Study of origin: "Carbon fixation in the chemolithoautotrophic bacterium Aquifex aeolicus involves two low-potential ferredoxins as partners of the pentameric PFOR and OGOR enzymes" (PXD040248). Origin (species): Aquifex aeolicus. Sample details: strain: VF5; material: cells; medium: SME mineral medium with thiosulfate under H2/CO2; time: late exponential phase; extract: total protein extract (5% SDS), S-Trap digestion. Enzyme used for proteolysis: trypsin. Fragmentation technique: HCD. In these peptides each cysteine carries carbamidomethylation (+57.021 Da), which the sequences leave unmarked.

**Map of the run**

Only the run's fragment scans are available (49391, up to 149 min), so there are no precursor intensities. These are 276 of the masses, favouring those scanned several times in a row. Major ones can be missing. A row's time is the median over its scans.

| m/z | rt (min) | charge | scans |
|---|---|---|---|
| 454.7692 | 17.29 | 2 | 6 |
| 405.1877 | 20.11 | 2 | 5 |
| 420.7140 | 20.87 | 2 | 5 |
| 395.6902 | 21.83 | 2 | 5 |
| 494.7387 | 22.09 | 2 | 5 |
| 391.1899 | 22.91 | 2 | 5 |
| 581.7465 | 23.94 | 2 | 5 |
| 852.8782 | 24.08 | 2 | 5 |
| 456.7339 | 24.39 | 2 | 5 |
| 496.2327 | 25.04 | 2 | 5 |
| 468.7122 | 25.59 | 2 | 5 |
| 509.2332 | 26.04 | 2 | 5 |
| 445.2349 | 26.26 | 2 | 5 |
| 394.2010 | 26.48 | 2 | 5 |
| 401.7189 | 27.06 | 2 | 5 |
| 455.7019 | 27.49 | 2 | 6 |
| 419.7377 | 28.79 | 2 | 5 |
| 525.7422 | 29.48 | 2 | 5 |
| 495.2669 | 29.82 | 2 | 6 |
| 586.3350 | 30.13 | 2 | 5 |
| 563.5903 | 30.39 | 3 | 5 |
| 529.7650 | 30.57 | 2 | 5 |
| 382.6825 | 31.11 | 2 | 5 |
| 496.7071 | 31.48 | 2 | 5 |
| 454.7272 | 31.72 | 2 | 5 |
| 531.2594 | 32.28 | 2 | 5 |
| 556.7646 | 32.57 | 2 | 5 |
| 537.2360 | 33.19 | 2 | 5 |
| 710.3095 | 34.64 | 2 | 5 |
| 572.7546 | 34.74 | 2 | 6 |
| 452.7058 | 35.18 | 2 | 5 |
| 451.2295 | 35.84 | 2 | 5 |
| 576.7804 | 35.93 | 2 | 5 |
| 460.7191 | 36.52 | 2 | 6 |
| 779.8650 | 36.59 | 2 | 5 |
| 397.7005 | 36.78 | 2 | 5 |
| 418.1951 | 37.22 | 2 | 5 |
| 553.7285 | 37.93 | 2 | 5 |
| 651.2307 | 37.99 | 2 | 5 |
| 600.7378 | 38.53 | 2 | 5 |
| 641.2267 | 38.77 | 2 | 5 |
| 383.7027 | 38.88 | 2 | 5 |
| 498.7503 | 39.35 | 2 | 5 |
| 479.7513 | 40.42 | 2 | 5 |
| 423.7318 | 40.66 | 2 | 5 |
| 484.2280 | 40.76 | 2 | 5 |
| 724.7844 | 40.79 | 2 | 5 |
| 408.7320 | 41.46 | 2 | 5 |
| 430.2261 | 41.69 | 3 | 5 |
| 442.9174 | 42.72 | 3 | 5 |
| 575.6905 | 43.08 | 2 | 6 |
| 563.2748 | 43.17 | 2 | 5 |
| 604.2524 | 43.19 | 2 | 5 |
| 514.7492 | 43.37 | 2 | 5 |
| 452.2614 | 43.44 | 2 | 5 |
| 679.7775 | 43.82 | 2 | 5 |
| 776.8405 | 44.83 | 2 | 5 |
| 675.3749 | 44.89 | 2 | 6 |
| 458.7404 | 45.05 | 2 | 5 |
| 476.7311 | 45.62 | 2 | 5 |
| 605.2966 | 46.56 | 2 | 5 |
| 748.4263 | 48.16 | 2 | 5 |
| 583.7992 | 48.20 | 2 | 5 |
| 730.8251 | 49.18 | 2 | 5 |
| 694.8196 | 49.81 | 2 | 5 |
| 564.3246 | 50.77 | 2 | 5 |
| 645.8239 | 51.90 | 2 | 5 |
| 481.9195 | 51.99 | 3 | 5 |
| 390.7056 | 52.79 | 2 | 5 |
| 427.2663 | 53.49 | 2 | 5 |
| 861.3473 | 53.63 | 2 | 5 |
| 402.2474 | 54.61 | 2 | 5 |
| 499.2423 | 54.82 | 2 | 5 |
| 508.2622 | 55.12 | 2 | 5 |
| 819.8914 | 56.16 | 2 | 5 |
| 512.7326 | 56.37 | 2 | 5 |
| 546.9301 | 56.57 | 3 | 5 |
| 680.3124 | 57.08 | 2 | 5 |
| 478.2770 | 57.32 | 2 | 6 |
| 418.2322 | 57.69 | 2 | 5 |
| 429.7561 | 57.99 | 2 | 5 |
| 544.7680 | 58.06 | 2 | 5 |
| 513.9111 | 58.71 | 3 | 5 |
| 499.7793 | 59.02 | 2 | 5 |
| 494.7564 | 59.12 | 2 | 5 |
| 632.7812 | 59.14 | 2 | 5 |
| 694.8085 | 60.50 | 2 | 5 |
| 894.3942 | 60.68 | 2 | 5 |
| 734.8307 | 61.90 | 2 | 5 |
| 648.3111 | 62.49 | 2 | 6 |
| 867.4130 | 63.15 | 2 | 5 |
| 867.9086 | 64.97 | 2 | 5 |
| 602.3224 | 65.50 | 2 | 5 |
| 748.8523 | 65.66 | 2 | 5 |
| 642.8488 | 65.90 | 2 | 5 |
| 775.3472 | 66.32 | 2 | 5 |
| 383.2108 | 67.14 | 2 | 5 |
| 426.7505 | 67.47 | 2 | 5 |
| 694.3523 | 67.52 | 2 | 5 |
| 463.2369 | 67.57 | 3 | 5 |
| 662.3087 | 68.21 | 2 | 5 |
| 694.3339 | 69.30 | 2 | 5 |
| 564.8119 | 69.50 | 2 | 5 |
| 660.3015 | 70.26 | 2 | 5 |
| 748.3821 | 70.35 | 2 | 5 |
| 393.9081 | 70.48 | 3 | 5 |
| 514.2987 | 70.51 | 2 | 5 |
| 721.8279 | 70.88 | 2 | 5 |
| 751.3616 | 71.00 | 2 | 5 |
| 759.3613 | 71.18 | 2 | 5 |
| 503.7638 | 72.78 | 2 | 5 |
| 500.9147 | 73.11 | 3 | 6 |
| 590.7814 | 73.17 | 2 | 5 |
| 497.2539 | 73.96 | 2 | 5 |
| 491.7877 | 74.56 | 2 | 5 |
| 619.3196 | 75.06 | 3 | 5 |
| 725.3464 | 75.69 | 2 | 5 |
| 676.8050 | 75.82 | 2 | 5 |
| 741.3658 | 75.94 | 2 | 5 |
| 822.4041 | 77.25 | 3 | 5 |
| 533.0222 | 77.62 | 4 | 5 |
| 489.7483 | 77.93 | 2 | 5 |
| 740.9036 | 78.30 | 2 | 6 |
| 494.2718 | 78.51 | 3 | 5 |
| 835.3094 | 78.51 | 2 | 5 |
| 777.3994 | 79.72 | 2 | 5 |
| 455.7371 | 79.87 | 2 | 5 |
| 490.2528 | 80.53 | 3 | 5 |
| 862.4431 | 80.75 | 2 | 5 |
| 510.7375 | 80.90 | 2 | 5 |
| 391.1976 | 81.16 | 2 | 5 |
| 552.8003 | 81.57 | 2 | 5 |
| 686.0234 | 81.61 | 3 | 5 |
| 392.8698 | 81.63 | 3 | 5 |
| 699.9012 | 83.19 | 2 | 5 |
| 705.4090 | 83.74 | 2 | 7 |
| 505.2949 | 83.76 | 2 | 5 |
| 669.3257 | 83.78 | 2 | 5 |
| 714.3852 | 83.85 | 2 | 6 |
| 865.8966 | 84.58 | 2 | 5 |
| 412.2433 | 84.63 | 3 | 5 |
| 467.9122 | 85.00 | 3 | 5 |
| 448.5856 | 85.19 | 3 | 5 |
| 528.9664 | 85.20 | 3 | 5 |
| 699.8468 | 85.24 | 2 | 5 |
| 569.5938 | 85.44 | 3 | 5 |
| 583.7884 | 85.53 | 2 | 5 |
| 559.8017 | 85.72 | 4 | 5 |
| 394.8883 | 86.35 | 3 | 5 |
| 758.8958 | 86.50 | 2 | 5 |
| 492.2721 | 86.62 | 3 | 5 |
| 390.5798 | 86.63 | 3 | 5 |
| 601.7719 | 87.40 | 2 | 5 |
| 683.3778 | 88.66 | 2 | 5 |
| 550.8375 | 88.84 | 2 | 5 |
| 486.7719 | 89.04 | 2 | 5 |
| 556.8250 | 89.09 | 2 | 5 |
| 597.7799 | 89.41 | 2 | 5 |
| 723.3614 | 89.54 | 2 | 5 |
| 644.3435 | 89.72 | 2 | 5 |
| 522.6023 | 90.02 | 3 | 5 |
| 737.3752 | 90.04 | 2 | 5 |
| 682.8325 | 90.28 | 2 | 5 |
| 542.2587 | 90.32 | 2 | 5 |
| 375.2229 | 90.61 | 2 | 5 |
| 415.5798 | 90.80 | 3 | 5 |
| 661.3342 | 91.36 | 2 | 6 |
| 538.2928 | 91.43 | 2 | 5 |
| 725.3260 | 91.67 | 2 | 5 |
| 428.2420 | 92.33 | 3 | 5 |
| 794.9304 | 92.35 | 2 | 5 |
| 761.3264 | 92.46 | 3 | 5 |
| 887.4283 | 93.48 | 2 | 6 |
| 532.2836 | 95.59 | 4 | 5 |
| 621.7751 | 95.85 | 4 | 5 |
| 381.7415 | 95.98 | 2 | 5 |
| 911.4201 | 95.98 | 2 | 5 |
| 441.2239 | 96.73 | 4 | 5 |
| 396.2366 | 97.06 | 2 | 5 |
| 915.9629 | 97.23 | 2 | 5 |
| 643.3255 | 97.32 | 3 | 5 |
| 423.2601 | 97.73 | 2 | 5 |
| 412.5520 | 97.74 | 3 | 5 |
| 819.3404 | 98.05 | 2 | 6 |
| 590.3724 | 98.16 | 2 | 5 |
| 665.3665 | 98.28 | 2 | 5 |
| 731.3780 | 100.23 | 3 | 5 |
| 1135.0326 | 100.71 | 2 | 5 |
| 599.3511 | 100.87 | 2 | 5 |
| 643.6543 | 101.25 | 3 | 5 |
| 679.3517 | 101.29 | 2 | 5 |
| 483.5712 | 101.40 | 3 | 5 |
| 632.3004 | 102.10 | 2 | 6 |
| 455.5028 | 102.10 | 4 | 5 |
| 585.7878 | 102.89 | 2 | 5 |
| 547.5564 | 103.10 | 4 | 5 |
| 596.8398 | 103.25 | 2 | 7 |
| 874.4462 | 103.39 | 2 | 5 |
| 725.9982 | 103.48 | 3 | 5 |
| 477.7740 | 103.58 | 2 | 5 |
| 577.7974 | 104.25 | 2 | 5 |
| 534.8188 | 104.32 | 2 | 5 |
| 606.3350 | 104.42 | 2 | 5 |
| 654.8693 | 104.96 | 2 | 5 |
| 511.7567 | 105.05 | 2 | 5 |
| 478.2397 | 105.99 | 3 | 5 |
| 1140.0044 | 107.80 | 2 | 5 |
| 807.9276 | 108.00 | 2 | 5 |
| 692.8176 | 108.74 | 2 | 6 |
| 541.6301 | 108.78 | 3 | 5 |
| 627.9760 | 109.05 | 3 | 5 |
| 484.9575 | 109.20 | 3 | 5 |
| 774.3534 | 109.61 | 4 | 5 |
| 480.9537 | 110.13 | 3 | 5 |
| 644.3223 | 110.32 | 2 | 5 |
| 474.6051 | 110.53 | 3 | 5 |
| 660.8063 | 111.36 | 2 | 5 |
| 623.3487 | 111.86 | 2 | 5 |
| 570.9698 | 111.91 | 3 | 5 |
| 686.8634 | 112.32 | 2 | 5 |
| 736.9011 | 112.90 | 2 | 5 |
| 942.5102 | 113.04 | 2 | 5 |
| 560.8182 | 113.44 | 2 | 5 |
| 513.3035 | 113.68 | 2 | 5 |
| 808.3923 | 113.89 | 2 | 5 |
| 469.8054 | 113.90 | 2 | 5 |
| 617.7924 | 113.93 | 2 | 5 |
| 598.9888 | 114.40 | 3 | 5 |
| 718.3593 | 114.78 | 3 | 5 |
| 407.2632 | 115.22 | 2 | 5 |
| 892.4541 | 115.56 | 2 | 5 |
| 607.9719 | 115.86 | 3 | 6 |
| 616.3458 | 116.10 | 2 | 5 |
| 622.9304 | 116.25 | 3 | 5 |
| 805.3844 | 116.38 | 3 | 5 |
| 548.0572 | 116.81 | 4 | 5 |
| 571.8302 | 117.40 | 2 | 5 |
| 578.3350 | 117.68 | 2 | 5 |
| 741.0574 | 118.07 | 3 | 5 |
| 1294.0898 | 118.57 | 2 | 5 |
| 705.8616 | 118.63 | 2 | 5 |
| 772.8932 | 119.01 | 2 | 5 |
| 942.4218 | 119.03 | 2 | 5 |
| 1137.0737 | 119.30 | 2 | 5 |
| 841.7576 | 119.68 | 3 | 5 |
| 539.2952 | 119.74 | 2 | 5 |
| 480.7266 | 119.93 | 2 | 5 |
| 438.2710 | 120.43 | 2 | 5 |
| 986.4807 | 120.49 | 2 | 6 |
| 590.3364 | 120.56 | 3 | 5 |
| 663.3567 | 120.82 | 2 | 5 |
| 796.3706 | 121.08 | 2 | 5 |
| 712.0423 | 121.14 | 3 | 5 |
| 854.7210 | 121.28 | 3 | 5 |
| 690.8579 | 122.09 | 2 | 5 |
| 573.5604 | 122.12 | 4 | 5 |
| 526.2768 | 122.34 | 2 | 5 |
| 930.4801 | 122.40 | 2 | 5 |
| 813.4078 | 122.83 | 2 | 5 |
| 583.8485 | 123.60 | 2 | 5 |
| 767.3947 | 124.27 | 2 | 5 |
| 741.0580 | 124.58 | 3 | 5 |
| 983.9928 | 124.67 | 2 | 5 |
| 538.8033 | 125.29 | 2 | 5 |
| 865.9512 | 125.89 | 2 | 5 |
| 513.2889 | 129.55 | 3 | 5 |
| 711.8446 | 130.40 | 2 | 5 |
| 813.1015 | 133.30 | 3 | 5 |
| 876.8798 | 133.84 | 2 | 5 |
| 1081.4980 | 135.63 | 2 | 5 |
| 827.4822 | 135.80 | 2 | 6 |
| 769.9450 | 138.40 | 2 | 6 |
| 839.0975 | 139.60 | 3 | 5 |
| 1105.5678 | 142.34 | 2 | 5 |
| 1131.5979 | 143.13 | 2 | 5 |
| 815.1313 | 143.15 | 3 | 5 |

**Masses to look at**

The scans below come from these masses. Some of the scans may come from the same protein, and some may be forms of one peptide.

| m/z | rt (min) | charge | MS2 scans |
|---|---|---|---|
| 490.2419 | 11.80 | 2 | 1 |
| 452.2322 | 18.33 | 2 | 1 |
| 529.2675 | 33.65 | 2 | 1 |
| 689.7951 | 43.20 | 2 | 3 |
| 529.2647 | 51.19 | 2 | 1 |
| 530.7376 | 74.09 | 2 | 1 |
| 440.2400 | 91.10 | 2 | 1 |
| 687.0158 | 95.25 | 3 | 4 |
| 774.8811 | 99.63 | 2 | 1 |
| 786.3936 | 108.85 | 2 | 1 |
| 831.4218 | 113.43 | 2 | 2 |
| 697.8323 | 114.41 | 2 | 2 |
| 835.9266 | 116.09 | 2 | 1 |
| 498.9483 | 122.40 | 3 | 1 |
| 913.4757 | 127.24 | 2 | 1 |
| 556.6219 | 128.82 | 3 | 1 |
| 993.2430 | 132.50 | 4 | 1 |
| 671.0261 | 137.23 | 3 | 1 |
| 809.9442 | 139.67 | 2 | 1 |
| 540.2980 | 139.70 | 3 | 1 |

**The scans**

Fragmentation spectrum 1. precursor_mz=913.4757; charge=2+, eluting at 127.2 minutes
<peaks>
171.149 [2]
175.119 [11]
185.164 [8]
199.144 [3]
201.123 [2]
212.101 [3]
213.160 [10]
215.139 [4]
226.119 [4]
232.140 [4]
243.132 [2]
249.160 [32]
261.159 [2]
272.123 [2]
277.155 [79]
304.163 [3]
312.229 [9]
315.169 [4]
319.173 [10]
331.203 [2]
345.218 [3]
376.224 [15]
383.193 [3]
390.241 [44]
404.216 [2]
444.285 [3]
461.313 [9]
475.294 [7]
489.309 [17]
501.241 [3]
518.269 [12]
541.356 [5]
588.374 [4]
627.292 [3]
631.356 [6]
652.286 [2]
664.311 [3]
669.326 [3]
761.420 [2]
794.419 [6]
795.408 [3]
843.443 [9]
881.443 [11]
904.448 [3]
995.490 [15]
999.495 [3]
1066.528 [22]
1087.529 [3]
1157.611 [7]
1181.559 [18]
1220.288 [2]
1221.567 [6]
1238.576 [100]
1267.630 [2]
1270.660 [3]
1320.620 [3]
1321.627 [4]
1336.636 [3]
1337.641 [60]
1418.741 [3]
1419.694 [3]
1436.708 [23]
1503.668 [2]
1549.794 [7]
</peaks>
Ion assignments: 175.12 (y1); 232.14 (y2); 319.17 (y3); 518.27 (y5); 631.36 (y6); 794.42 (y7); 881.44 (y8); 995.49 (y9); 1066.53 (y10); 1181.56 (y11); 1238.58 (y12); 1337.64 (y13); 669.33 (y13^2+); 1436.71 (y14); 1549.79 (y15); 277.16 (b2); 390.24 (b3); 489.31 (b4); 588.37 (b5); 501.24 (y5-NH3); 1221.57 (y12-NH3); 1320.62 (y13-NH3); 1418.74 (b13-H2O); 249.16 (a2); 461.31 (a4); 171.15 (internal-VV-CO); 185.16 (internal-IV-CO); 199.14 (internal-VV); 213.16 (internal-IV); 272.12 (internal-VGD); 312.23 (internal-IVV); 376.22 (internal-YIV); 475.29 (internal-YIVV); 1321.63 (y13-NH3 isotope)
Top candidate: LYIVVGDANSYIQASGR 0.99

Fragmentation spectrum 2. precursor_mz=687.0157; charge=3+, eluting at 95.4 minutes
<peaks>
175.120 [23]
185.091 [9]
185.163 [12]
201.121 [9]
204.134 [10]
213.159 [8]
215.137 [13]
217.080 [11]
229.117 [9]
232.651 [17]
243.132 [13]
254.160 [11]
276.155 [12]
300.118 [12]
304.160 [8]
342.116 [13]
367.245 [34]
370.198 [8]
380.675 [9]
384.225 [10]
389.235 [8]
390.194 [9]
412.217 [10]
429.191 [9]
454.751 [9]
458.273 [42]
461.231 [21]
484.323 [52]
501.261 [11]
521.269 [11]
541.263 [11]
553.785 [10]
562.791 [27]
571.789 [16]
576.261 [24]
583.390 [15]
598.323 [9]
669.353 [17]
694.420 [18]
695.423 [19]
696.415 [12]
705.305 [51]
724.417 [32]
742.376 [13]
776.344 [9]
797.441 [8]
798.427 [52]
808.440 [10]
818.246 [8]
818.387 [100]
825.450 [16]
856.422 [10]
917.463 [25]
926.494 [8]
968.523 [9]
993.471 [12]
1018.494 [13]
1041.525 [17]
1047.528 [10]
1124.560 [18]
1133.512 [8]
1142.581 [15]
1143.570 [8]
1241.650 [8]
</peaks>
Ion assignments: 276.16 (y2); 390.19 (y3); 461.23 (y4); 576.26 (y5); 705.31 (y6); 818.39 (y7); 917.46 (y8); 1018.49 (y9); 1133.51 (y10); 254.16 (b2); 367.25 (b3); 232.65 (b4^2+); 724.42 (b6); 825.45 (b7); 926.49 (b8); 1041.53 (b9); 521.27 (b9^2+); 1142.58 (b10); 571.79 (b10^2+); 1241.65 (b11); 742.38 (b13^2+); 175.12 (b3-H2O^2+); 808.44 (b7-NH3); 454.75 (b8-H2O^2+); 1124.56 (b10-H2O); 562.79 (b10-H2O^2+); 669.35 (b12-NH3^2+); 696.42 (a6); 185.16 (internal-VL-CO); 201.12 (internal-TV); 213.16 (internal-VL); 215.14 (internal-LE-CO); 217.08 (internal-TD); 243.13 (internal-LE)
Top candidate: RPLPPYTTDTVLEDANEK 0.99

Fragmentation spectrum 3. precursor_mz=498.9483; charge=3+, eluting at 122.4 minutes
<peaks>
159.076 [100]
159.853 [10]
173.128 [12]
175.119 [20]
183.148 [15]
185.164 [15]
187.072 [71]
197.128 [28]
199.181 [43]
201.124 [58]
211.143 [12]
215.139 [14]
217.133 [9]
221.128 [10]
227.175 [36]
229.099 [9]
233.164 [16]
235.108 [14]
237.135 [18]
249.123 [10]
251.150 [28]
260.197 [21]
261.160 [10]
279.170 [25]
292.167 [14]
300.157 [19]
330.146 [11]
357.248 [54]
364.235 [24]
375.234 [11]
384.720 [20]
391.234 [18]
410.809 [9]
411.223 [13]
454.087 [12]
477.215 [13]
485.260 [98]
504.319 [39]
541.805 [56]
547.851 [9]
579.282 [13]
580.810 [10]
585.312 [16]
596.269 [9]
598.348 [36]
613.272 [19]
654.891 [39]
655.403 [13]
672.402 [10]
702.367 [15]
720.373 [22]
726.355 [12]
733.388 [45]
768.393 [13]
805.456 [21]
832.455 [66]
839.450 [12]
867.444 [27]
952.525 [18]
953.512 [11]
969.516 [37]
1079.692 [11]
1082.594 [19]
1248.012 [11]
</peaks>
Ion assignments: 260.20 (y2); 357.25 (y3); 504.32 (y4); 733.39 (y6); 832.46 (y7); 969.52 (y8); 485.26 (y8^2+); 1082.59 (y9); 541.81 (y9^2+); 598.35 (y10^2+); 654.89 (y11^2+); 187.07 (b2); 300.16 (b3); 159.08 (a2); 183.15 (internal-PL-CO); 199.18 (internal-IL-CO); 211.14 (internal-PL); 227.18 (internal-IL); 237.14 (internal-HV); 251.15 (internal-LH); 364.24 (internal-LLH)
Top candidate: GEILLHVNDFPLK 0.99

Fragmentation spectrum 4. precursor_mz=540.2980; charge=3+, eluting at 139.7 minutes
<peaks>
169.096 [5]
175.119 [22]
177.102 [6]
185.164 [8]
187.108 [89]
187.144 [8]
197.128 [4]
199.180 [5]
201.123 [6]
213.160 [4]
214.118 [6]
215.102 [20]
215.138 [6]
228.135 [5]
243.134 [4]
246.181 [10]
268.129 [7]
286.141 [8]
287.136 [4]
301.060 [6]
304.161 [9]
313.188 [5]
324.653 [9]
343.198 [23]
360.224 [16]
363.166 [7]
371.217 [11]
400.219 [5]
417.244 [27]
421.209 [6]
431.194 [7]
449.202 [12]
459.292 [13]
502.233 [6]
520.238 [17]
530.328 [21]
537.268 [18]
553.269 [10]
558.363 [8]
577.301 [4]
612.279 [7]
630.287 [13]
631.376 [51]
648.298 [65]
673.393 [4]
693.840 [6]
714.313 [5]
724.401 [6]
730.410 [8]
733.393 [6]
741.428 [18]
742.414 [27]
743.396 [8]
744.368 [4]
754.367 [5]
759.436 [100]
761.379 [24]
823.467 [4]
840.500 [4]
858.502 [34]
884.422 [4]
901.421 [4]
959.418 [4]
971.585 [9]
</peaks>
Ion assignments: 175.12 (y1); 304.16 (y2); 417.24 (y3); 530.33 (y4); 631.38 (y5); 759.44 (y6); 858.50 (y7); 971.59 (y8); 286.14 (b3); 449.20 (b4); 520.24 (b5); 648.30 (b6); 761.38 (b7); 287.14 (y2-NH3); 400.22 (y3-NH3); 741.43 (y6-H2O); 742.41 (y6-NH3); 371.22 (y6-H2O^2+); 268.13 (b3-H2O); 431.19 (b4-H2O); 502.23 (b5-H2O); 630.29 (b6-H2O); 421.21 (a4); 185.16 (internal-IV-CO); 187.14 (internal-TL-CO); 197.13 (internal-TL-H2O); 213.16 (internal-IV); 215.14 (internal-TL); 228.14 (internal-VQ); 243.13 (internal-LE); 313.19 (internal-AQI); 343.20 (internal-QTL); 363.17 (internal-YAQ)
Top candidate: PSTYAQIVQTLLER 0.99

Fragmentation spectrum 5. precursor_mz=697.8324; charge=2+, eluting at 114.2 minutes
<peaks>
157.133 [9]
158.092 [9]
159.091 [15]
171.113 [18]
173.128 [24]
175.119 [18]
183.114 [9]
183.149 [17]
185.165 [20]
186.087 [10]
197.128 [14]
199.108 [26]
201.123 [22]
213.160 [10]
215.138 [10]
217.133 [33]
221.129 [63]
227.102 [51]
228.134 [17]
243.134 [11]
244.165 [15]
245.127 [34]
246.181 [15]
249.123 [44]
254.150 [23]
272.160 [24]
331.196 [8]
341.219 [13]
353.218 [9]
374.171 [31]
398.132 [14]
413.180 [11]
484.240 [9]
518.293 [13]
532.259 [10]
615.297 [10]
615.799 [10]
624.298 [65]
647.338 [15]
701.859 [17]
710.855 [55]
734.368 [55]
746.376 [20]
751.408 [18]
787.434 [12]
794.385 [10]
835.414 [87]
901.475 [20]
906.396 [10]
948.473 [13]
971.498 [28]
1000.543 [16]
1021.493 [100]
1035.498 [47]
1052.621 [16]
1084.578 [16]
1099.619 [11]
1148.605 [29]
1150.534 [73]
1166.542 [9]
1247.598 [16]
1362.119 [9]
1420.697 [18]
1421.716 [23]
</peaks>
Ion assignments: 175.12 (y1); 518.29 (y4); 647.34 (y5); 734.37 (y6); 835.41 (y7); 1021.49 (y8); 1150.53 (y9); 1247.60 (y10); 624.30 (y10^2+); 245.13 (b2); 374.17 (b3); 158.09 (y1-NH3); 615.30 (y10-H2O^2+); 217.13 (a2); 413.18 (internal-PEW); 159.09 (imm(W)); 615.80 (y10-H2O^2+ isotope)
Top candidate: FPEWTSEELTR 0.99

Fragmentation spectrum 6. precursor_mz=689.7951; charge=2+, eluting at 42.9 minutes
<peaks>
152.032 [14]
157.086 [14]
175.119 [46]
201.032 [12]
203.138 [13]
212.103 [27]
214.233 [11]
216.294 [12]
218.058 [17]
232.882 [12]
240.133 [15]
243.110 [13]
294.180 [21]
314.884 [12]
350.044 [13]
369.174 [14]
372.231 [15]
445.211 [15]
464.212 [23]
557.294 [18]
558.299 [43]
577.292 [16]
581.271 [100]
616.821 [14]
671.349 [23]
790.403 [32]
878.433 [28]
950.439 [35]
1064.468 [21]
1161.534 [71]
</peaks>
Ion assignments: 175.12 (y1); 464.21 (y4); 577.29 (y5); 790.40 (y8); 950.44 (y9); 1064.47 (y10); 1161.53 (y11); 581.27 (y11^2+); 218.06 (b2); 212.10 (internal-PN)
Top candidate: GCPNCGGVISSDR 0.99

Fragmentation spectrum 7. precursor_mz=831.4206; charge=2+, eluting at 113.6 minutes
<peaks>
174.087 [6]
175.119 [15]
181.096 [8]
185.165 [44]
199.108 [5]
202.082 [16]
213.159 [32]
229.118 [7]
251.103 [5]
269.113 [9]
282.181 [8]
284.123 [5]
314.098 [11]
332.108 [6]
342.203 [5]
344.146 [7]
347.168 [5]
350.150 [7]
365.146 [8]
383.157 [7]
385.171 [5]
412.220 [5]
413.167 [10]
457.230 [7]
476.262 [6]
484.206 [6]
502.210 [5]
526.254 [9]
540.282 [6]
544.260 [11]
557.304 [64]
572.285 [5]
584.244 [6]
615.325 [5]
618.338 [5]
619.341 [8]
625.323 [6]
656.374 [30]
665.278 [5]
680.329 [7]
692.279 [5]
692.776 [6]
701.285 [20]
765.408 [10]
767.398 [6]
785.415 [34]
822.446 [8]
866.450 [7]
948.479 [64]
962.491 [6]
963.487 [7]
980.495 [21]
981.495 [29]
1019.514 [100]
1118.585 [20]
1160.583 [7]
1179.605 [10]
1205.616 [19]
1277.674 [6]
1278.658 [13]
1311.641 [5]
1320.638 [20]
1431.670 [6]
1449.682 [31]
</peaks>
Ion assignments: 175.12 (y1); 347.17 (y3); 557.30 (y5); 656.37 (y6); 785.42 (y7); 948.48 (y8); 1019.51 (y9); 1118.59 (y10); 1205.62 (y11); 1320.64 (y12); 1449.68 (y13); 213.16 (b2); 342.20 (b3); 457.23 (b4); 544.26 (b5); 540.28 (y5-NH3); 767.40 (y7-H2O); 1431.67 (y13-H2O); 526.25 (b5-H2O); 625.32 (b6-H2O); 185.17 (a2); 229.12 (internal-VE); 314.10 (internal-EDS-H2O); 332.11 (internal-EDS); 344.15 (internal-VED)
Top candidate: LVEDSVAYEVPLGDR 0.99

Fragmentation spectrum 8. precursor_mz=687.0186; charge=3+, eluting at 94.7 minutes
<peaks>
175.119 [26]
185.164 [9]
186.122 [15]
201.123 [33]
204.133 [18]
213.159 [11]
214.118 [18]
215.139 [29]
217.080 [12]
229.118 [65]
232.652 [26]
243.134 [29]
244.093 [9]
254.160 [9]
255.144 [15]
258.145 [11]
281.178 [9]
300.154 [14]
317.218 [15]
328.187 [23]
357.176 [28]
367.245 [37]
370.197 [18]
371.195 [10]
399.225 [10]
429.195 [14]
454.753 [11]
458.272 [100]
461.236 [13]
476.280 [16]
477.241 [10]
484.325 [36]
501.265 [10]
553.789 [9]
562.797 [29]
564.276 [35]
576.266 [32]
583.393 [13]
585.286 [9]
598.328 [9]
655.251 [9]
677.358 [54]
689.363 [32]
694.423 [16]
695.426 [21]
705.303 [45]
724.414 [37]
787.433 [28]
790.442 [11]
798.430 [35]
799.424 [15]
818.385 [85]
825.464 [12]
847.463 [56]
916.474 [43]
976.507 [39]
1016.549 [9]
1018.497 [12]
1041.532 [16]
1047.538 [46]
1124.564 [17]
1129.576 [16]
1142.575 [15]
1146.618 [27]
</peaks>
The same precursor as scan 2. The peaks in common include that scan's b7, b9, b10, y4, y5, y6, y7 and y9.
Ion assignments: 461.24 (y4); 576.27 (y5); 705.30 (y6); 818.39 (y7); 1018.50 (y9); 254.16 (b2); 367.25 (b3); 232.65 (b4^2+); 281.18 (b5^2+); 724.41 (b6); 825.46 (b7); 1041.53 (b9); 1142.58 (b10); 258.15 (y2-H2O); 175.12 (b3-H2O^2+); 454.75 (b8-H2O^2+); 1124.56 (b10-H2O); 562.80 (b10-H2O^2+); 429.20 (internal-LEDA)
Top candidate: RPLPPYTTDTVLEDANEK 0.99

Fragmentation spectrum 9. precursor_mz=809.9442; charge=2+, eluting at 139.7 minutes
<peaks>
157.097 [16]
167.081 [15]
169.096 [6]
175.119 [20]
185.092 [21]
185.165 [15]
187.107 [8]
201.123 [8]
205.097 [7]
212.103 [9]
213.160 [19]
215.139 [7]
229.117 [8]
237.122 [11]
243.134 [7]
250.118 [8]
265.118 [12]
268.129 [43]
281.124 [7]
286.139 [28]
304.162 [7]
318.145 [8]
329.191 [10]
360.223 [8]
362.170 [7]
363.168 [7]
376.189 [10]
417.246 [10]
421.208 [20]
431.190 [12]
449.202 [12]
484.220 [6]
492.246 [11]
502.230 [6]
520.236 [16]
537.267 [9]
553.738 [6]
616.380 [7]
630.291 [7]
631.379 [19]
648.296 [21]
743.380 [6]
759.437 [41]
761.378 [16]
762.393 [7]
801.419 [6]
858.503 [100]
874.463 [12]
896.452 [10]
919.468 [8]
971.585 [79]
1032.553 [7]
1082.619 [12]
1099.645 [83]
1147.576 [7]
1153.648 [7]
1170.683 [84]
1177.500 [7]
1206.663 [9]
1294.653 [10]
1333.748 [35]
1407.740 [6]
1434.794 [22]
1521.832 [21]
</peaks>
Same neutral mass as scan 4, in a different charge state and at about the same time. The peaks in common include scan 4's b7, y1, y2, y3, y5, y6, y7 and y8.
Ion assignments: 175.12 (y1); 304.16 (y2); 417.25 (y3); 631.38 (y5); 759.44 (y6); 858.50 (y7); 971.59 (y8); 1099.65 (y9); 1170.68 (y10); 1333.75 (y11); 1434.79 (y12); 1521.83 (y13); 185.09 (b2); 286.14 (b3); 449.20 (b4); 520.24 (b5); 648.30 (b6); 761.38 (b7); 1082.62 (y9-NH3); 1153.65 (y10-NH3); 167.08 (b2-H2O); 268.13 (b3-H2O); 431.19 (b4-H2O); 502.23 (b5-H2O); 630.29 (b6-H2O); 743.38 (b7-H2O); 157.10 (a2); 421.21 (a4); 492.25 (a5); 801.42 (prec-NH3^2+); 185.17 (internal-IV-CO); 213.16 (internal-IV); 215.14 (internal-TL); 237.12 (internal-TY-CO); 243.13 (internal-LE); 265.12 (internal-TY); 363.17 (internal-YAQ)
Top candidate: PSTYAQIVQTLLER 0.99

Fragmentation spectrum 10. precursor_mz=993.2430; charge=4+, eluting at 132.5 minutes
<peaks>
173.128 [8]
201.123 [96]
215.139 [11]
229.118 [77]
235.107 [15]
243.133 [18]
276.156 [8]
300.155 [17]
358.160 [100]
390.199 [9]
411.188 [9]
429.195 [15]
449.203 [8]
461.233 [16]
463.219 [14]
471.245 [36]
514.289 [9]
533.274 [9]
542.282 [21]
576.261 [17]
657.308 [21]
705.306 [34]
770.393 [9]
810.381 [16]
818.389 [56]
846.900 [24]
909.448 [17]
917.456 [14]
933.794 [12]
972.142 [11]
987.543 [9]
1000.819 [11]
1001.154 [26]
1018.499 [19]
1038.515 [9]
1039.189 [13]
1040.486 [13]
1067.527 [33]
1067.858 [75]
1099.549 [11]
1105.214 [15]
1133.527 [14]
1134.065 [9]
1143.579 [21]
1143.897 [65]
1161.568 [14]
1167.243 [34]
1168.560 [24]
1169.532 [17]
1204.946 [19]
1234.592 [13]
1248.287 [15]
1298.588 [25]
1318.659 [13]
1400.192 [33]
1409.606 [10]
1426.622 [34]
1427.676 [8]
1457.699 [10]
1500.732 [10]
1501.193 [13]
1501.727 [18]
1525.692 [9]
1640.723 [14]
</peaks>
Relative to scan 8, the neutral mass is about 1910.91 Da heavier. Shared peaks include scan 8's y4, y5, y6, y7 and y9.
Ion assignments: 276.16 (y2); 390.20 (y3); 461.23 (y4); 576.26 (y5); 705.31 (y6); 818.39 (y7); 917.46 (y8); 1018.50 (y9); 1133.53 (y10); 1234.59 (y11); 846.90 (y15^2+); 1400.19 (y24^2+); 933.79 (y24^3+); 1500.73 (y26^2+); 1000.82 (y26^3+); 1038.52 (y27^3+); 1067.53 (y28^3+); 1105.21 (y29^3+); 1167.24 (y31^3+); 1204.95 (y32^3+); 229.12 (b2); 358.16 (b3); 471.25 (b4); 542.28 (b5); 657.31 (b6); 770.39 (b7); 201.12 (a2); 514.29 (a5); 215.14 (internal-LE-CO); 243.13 (internal-LE); 300.16 (internal-LAD); 429.20 (internal-ELAD); 463.22 (internal-PYTT); 1001.15 (y26^3+ isotope); 1067.86 (y28^3+ isotope)
Top candidate: DLELADISLSNPQEEEKRPLPPYTTDTVLEDANEK 0.99

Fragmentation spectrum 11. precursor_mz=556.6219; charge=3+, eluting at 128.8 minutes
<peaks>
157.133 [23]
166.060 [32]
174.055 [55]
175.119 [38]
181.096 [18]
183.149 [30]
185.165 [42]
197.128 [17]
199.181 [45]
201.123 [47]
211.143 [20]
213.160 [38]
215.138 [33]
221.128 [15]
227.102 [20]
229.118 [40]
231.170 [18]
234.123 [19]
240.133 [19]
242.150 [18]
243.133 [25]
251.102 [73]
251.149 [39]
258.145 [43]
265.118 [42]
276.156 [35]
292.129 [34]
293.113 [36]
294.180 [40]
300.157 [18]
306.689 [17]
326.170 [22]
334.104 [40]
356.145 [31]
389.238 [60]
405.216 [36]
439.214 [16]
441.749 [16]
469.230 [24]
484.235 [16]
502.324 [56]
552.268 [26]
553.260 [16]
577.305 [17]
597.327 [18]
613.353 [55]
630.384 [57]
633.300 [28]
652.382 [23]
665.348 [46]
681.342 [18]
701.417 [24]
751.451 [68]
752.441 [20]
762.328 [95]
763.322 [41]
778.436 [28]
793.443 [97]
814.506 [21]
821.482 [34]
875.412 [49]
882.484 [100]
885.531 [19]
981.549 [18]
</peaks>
Ion assignments: 276.16 (y2); 389.24 (y3); 502.32 (y4); 630.38 (y5); 793.44 (y6); 762.33 (b6); 875.41 (b7); 258.15 (y2-H2O); 613.35 (y5-NH3); 306.69 (y5-H2O^2+); 251.10 (a2); 356.15 (internal-PEE); 405.22 (internal-LYQ); 469.23 (internal-PEEL)
Top candidate: DYKPEELYQILEK 0.99

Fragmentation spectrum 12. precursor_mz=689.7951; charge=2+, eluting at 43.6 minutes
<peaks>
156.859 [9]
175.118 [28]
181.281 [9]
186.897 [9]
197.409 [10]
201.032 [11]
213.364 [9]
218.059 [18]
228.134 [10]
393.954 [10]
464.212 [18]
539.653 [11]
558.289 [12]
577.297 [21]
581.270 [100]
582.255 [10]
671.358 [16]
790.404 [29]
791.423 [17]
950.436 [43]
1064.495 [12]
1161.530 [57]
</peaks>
The same precursor as scan 6. The peaks in common include scan 6's b2, y1, y4, y5, y8, y9, y11 and y11^2+.
Ion assignments: 175.12 (y1); 464.21 (y4); 577.30 (y5); 790.40 (y8); 950.44 (y9); 1064.50 (y10); 1161.53 (y11); 581.27 (y11^2+); 218.06 (b2)
Top candidate: GCPNCGGVISSDR 0.99

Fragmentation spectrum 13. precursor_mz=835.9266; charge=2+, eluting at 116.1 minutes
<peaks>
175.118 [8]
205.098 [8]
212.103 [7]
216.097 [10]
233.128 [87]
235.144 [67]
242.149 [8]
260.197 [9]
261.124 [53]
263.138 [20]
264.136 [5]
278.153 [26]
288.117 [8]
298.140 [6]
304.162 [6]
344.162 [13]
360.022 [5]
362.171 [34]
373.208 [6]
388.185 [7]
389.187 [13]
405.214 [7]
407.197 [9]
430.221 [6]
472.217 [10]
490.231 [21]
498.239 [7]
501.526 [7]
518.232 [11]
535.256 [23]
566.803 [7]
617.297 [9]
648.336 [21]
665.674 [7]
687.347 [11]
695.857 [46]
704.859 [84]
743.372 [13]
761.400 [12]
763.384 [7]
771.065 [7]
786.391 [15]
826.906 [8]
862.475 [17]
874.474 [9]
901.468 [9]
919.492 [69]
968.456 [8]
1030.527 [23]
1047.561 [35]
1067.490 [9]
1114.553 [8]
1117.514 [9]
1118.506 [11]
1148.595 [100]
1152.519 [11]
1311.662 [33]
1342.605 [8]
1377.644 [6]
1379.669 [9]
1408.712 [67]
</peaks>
Ion assignments: 278.15 (y2); 407.20 (y3); 535.26 (y4); 648.34 (y5); 862.48 (y7); 919.49 (y8); 1047.56 (y9); 1148.60 (y10); 1311.66 (y11); 1408.71 (y12); 704.86 (y12^2+); 786.39 (y13^2+); 263.14 (b2); 261.12 (y2-NH3); 389.19 (y3-H2O); 518.23 (y4-NH3); 901.47 (y8-H2O); 1030.53 (y9-NH3); 695.86 (y12-H2O^2+); 235.14 (a2); 242.15 (internal-IQ); 344.16 (internal-PYT-H2O); 362.17 (internal-PYT); 388.19 (internal-TQGT); 490.23 (internal-PYTQ)
Top candidate: VYPYTQGTLIQEMK 0.99

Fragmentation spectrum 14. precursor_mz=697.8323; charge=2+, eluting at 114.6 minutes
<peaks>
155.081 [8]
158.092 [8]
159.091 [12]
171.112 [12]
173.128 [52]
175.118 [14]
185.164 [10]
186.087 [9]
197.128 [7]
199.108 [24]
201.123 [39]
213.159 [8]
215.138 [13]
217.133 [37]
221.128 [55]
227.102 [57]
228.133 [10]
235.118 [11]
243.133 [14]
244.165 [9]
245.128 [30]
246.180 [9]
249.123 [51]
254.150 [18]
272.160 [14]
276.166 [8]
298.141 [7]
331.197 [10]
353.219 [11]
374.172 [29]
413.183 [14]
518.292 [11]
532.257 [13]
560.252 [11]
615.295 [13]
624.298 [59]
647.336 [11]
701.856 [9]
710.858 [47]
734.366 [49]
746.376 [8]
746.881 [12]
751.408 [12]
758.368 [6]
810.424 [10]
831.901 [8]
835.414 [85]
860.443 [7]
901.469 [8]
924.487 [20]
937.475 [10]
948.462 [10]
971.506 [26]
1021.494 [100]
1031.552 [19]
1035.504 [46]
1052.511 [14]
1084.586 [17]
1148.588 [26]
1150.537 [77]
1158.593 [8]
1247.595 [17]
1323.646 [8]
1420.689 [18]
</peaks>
The same precursor as scan 5 and at about the same time. Recurring here: scan 5's y4, y5, y6, y7, y8, y9, y10 and y10^2+.
Ion assignments: 175.12 (y1); 276.17 (y2); 518.29 (y4); 647.34 (y5); 734.37 (y6); 835.41 (y7); 1021.49 (y8); 1150.54 (y9); 1247.60 (y10); 624.30 (y10^2+); 245.13 (b2); 374.17 (b3); 560.25 (b4); 158.09 (y1-NH3); 615.30 (y10-H2O^2+); 217.13 (a2); 532.26 (a4); 197.13 (internal-LT-H2O); 199.11 (internal-PE-CO); 215.14 (internal-LT); 227.10 (internal-PE); 243.13 (internal-EL); 413.18 (internal-PEW); 159.09 (imm(W))
Top candidate: FPEWTSEELTR 0.99

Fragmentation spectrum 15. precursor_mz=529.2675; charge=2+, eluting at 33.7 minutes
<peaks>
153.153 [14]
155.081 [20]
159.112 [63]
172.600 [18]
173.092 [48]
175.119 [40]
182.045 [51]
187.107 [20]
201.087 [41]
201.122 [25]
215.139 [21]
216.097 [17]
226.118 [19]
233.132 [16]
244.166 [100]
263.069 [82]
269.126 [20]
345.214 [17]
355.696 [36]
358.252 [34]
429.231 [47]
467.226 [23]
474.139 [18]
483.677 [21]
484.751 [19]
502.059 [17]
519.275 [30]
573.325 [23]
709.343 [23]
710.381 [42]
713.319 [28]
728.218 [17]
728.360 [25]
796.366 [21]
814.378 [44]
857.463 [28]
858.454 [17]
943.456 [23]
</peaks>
Ion assignments: 244.17 (y2); 345.21 (y3); 573.33 (y5); 710.38 (y6); 355.70 (y6^2+); 857.46 (y7); 429.23 (y7^2+); 201.09 (b2); 713.32 (b6); 814.38 (b7); 484.75 (y8-H2O^2+); 796.37 (b7-H2O); 173.09 (a2); 201.12 (internal-VT); 467.23 (internal-HEVT)
Top candidate: AEFHEVTPK 0.98

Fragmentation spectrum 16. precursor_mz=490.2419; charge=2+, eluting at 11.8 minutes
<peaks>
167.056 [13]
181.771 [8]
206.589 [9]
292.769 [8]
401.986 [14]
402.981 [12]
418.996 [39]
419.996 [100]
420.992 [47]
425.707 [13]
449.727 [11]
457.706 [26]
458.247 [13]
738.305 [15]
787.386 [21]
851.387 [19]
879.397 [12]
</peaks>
Ion assignments: 738.31 (y6); 851.39 (y7); 787.39 (y7-CH4SO)
Top candidate: KLEEAM(ox)DK 0.90

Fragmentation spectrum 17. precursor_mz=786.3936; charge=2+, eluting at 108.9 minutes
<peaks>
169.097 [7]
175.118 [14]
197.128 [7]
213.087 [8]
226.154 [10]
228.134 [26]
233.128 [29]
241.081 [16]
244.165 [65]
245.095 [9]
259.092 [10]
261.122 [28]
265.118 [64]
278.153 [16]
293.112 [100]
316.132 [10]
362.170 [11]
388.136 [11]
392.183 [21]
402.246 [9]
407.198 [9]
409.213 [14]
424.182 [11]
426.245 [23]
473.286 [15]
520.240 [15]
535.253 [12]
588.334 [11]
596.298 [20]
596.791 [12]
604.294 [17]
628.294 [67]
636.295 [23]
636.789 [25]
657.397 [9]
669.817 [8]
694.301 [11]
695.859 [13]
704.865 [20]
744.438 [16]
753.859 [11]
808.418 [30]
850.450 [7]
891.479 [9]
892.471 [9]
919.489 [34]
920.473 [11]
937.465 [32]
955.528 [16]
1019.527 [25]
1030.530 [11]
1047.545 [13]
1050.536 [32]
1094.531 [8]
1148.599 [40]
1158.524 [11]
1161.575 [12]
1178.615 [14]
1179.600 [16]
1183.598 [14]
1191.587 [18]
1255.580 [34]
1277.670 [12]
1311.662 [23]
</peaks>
Against scan 13, this peptide measures about 99.07 Da lighter. The peaks in common include scan 13's y2, y3, y4, y8, y9, y10, y11 and y12^2+.
Ion assignments: 278.15 (y2); 407.20 (y3); 535.25 (y4); 919.49 (y8); 1047.55 (y9); 1148.60 (y10); 1311.66 (y11); 704.87 (y12^2+); 261.12 (b2); 424.18 (b3); 1030.53 (y9-NH3); 695.86 (y12-H2O^2+); 1019.53 (b9-H2O); 233.13 (a2); 362.17 (internal-PYT)
Top candidate: YPYTQGTLIQEMK 0.99

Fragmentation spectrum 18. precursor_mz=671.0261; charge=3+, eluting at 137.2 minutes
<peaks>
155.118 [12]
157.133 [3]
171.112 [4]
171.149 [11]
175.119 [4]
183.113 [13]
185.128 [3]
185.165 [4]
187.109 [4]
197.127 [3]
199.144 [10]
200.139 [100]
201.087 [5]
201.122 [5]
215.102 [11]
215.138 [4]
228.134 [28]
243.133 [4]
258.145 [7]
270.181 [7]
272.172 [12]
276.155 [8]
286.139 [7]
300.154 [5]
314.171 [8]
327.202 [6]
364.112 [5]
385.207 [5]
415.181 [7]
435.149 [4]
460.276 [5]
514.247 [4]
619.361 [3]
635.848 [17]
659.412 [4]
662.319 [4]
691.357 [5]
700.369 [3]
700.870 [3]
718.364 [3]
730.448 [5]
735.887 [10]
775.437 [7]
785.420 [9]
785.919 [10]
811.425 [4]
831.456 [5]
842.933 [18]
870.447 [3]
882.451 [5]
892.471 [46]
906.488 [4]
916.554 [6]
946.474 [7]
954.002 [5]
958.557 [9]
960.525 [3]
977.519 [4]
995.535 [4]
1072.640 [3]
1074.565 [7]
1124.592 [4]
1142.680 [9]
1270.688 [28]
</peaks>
Ion assignments: 276.16 (y2); 460.28 (y4); 718.36 (y6); 946.47 (y8); 1074.57 (y9); 1270.69 (y11); 635.85 (y11^2+); 700.37 (y12^2+); 735.89 (y13^2+); 785.42 (y14^2+); 842.93 (y15^2+); 892.47 (y16^2+); 228.13 (b2); 327.20 (b3); 258.15 (y2-H2O); 691.36 (y12-H2O^2+); 200.14 (a2); 157.13 (internal-AL-CO); 171.11 (internal-VA); 185.13 (internal-AL); 187.11 (internal-VD-CO); 197.13 (internal-PV); 201.09 (internal-AE); 215.10 (internal-VD); 215.14 (internal-LE-CO); 243.13 (internal-LE); 286.14 (internal-DVA); 300.15 (internal-VAE); 314.17 (internal-VDV); 385.21 (internal-VDVA); 415.18 (internal-DVAE); 700.87 (y12^2+ isotope); 785.92 (y14^2+ isotope)
Top candidate: NIVDVAEPVKDLEEALEK 0.99
Probably co-isolated: VVALDLAALVAGTK, 2+, precursor 670.91. Ions: 199.14 (b2); 270.18 (b3); 659.41 (y7); 730.45 (y8); 958.56 (y10); 1142.68 (y12)

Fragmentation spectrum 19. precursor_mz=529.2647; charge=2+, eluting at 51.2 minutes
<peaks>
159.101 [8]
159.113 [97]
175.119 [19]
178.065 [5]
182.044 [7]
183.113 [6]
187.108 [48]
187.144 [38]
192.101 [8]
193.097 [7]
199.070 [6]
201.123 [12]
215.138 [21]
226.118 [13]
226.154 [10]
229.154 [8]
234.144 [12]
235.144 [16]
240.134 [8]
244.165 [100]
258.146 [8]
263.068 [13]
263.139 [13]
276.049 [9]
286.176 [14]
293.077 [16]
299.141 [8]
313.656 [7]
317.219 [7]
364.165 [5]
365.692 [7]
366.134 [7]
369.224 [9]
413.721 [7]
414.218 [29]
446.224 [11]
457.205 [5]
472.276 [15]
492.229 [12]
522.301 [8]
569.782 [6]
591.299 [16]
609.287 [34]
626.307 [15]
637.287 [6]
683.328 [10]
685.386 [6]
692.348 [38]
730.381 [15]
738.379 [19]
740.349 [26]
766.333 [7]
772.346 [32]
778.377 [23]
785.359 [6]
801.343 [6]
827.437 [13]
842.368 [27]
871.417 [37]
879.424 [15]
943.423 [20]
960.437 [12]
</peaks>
Ion assignments: 244.17 (y2); 446.22 (y4); 609.29 (y5); 772.35 (y6); 871.42 (y7); 187.11 (b2); 286.18 (b3); 226.15 (y2-H2O); 159.11 (a2)
Top candidate: SVVYYSDPK 0.99

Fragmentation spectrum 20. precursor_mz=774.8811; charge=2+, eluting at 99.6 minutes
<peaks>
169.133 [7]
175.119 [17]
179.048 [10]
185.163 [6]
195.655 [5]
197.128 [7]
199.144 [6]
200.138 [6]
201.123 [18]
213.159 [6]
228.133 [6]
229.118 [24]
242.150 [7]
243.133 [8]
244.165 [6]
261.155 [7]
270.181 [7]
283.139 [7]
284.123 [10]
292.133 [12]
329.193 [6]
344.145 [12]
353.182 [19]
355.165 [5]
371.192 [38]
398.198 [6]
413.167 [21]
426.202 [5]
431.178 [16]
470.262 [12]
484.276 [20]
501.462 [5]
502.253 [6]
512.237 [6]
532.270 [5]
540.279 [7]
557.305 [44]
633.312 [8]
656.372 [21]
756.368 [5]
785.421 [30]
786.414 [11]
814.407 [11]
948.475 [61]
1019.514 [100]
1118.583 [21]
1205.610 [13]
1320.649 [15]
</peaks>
Compared with scan 7, the neutral mass is about 113.08 Da lighter. Shared peaks include scan 7's y5, y6, y7, y8, y9, y10, y11 and y12. Moved by the same mass: that scan's b3 to 229.12 (b2 here), b4 to 344.15 (b3 here), b5 to 431.18 (b4 here).
Ion assignments: 175.12 (y1); 557.31 (y5); 656.37 (y6); 785.42 (y7); 948.48 (y8); 1019.51 (y9); 1118.58 (y10); 1205.61 (y11); 1320.65 (y12); 229.12 (b2); 344.15 (b3); 431.18 (b4); 540.28 (y5-NH3); 413.17 (b4-H2O); 512.24 (b5-H2O); 201.12 (a2); 169.13 (internal-VP-CO); 197.13 (internal-VP)
Top candidate: VEDSVAYEVPLGDR 0.99

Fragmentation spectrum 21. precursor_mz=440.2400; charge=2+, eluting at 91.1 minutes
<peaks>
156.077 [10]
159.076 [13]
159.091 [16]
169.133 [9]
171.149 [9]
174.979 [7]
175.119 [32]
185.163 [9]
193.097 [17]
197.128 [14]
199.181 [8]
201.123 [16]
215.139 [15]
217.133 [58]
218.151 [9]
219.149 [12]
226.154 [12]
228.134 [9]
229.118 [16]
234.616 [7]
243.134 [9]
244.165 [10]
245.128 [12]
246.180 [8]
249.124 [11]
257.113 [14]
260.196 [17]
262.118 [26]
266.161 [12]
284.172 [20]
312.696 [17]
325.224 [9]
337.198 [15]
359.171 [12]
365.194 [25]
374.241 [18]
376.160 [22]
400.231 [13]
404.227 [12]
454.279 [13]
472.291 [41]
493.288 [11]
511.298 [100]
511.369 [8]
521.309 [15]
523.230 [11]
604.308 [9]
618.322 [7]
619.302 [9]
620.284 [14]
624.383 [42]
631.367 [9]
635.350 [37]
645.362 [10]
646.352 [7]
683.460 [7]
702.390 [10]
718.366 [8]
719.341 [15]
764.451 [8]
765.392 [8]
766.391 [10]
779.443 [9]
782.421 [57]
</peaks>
Ion assignments: 260.20 (y2); 374.24 (y3); 521.31 (y4); 635.35 (y5); 782.42 (y6); 245.13 (b2); 359.17 (b3); 620.28 (b5); 618.32 (y5-NH3); 765.39 (y6-NH3); 217.13 (a2); 376.16 (internal-NFN); 523.23 (internal-FNFN)
Top candidate: PFNFNIK 0.98

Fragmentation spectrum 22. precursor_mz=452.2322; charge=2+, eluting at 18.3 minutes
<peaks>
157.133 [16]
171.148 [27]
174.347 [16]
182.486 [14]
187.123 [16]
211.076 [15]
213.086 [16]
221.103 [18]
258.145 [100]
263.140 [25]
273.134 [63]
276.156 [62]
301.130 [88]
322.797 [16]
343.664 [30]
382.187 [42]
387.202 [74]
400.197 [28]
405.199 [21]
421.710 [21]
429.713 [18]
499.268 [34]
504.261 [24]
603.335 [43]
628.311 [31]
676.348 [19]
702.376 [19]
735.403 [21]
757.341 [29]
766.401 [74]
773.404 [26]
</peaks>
Ion assignments: 276.16 (y2); 405.20 (y3); 504.26 (y4); 603.34 (y5); 766.40 (y6); 301.13 (b2); 400.20 (b3); 499.27 (b4); 628.31 (b5); 258.15 (y2-H2O); 382.19 (b3-H2O); 273.13 (a2); 263.14 (internal-YV)
Top candidate: HYVVEEK 0.99

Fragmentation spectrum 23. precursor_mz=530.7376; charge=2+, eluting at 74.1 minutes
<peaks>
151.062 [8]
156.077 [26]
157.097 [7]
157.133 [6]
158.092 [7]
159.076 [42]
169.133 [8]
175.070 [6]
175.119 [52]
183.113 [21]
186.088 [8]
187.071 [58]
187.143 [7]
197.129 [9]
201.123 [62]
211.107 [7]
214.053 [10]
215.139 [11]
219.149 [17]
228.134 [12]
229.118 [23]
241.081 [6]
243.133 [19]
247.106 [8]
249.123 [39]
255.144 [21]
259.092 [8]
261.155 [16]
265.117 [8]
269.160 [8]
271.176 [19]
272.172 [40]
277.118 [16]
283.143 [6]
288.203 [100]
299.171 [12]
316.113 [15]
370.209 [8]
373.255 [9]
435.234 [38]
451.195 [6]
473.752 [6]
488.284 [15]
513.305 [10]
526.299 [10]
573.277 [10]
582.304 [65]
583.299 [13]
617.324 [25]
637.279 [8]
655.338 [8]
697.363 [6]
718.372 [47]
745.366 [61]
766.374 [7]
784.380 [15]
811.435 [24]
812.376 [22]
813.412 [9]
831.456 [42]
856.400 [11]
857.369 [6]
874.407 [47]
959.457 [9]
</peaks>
Ion assignments: 175.12 (y1); 272.17 (y2); 435.23 (y3); 582.30 (y4); 745.37 (y5); 874.41 (y6); 187.07 (b2); 316.11 (b3); 158.09 (y1-NH3); 255.14 (y2-NH3); 283.14 (y4-NH3^2+); 856.40 (y6-H2O); 159.08 (a2)
Top candidate: GEEYFYPR 0.90

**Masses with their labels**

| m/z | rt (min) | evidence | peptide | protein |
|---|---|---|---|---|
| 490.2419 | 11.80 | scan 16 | KLEEAM(ox)DK | rgy2 |
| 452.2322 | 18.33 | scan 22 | HYVVEEK | rgy2 |
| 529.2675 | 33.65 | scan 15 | AEFHEVTPK | rgy2 |
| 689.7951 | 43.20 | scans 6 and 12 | GCPNCGGVISSDR | rgy2 |
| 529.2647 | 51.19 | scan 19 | SVVYYSDPK | rgy2 |
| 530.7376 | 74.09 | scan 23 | GEEYFYPR | rgy2 |
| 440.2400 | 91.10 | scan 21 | PFNFNIK | rgy2 |
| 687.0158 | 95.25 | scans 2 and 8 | RPLPPYTTDTVLEDANEK | rgy2 |
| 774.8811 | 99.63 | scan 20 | VEDSVAYEVPLGDR | rgy2 |
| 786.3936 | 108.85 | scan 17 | YPYTQGTLIQEMK | rgy2 |
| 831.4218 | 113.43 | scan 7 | LVEDSVAYEVPLGDR | rgy2 |
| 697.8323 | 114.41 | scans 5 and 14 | FPEWTSEELTR | rgy2 |
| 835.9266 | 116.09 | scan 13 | VYPYTQGTLIQEMK | rgy2 |
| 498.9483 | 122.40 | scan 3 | GEILLHVNDFPLK | rgy2 |
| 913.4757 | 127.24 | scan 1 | LYIVVGDANSYIQASGR | rgy2 |
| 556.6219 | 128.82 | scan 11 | DYKPEELYQILEK | rgy2 |
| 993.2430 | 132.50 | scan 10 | DLELADISLSNPQEEEKRPLPPYTTDTVLEDANEK | rgy2 |
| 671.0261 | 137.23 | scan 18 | NIVDVAEPVKDLEEALEK | rgy2 |
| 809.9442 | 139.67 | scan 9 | PSTYAQIVQTLLER | rgy2 |
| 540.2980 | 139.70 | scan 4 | PSTYAQIVQTLLER | rgy2 |

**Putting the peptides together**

- Scans 1, 2, 3, 4, 5, 6, 7, 8, 9, 10, 11, 12, 13, 14, 15, 16, 17, 18, 19, 20, 21, 22 and 23: 19 peptides of Reverse gyrase 2 (rgy2, O67226). These scans cover residues 9-21, 284-301, 345-357, 489-505, 519-527, 612-626, 730-736, 738-746, 818-830, 845-879, 928-935, 1051-1064, 1071-1091 and 1111-1129 of its 1159 residues.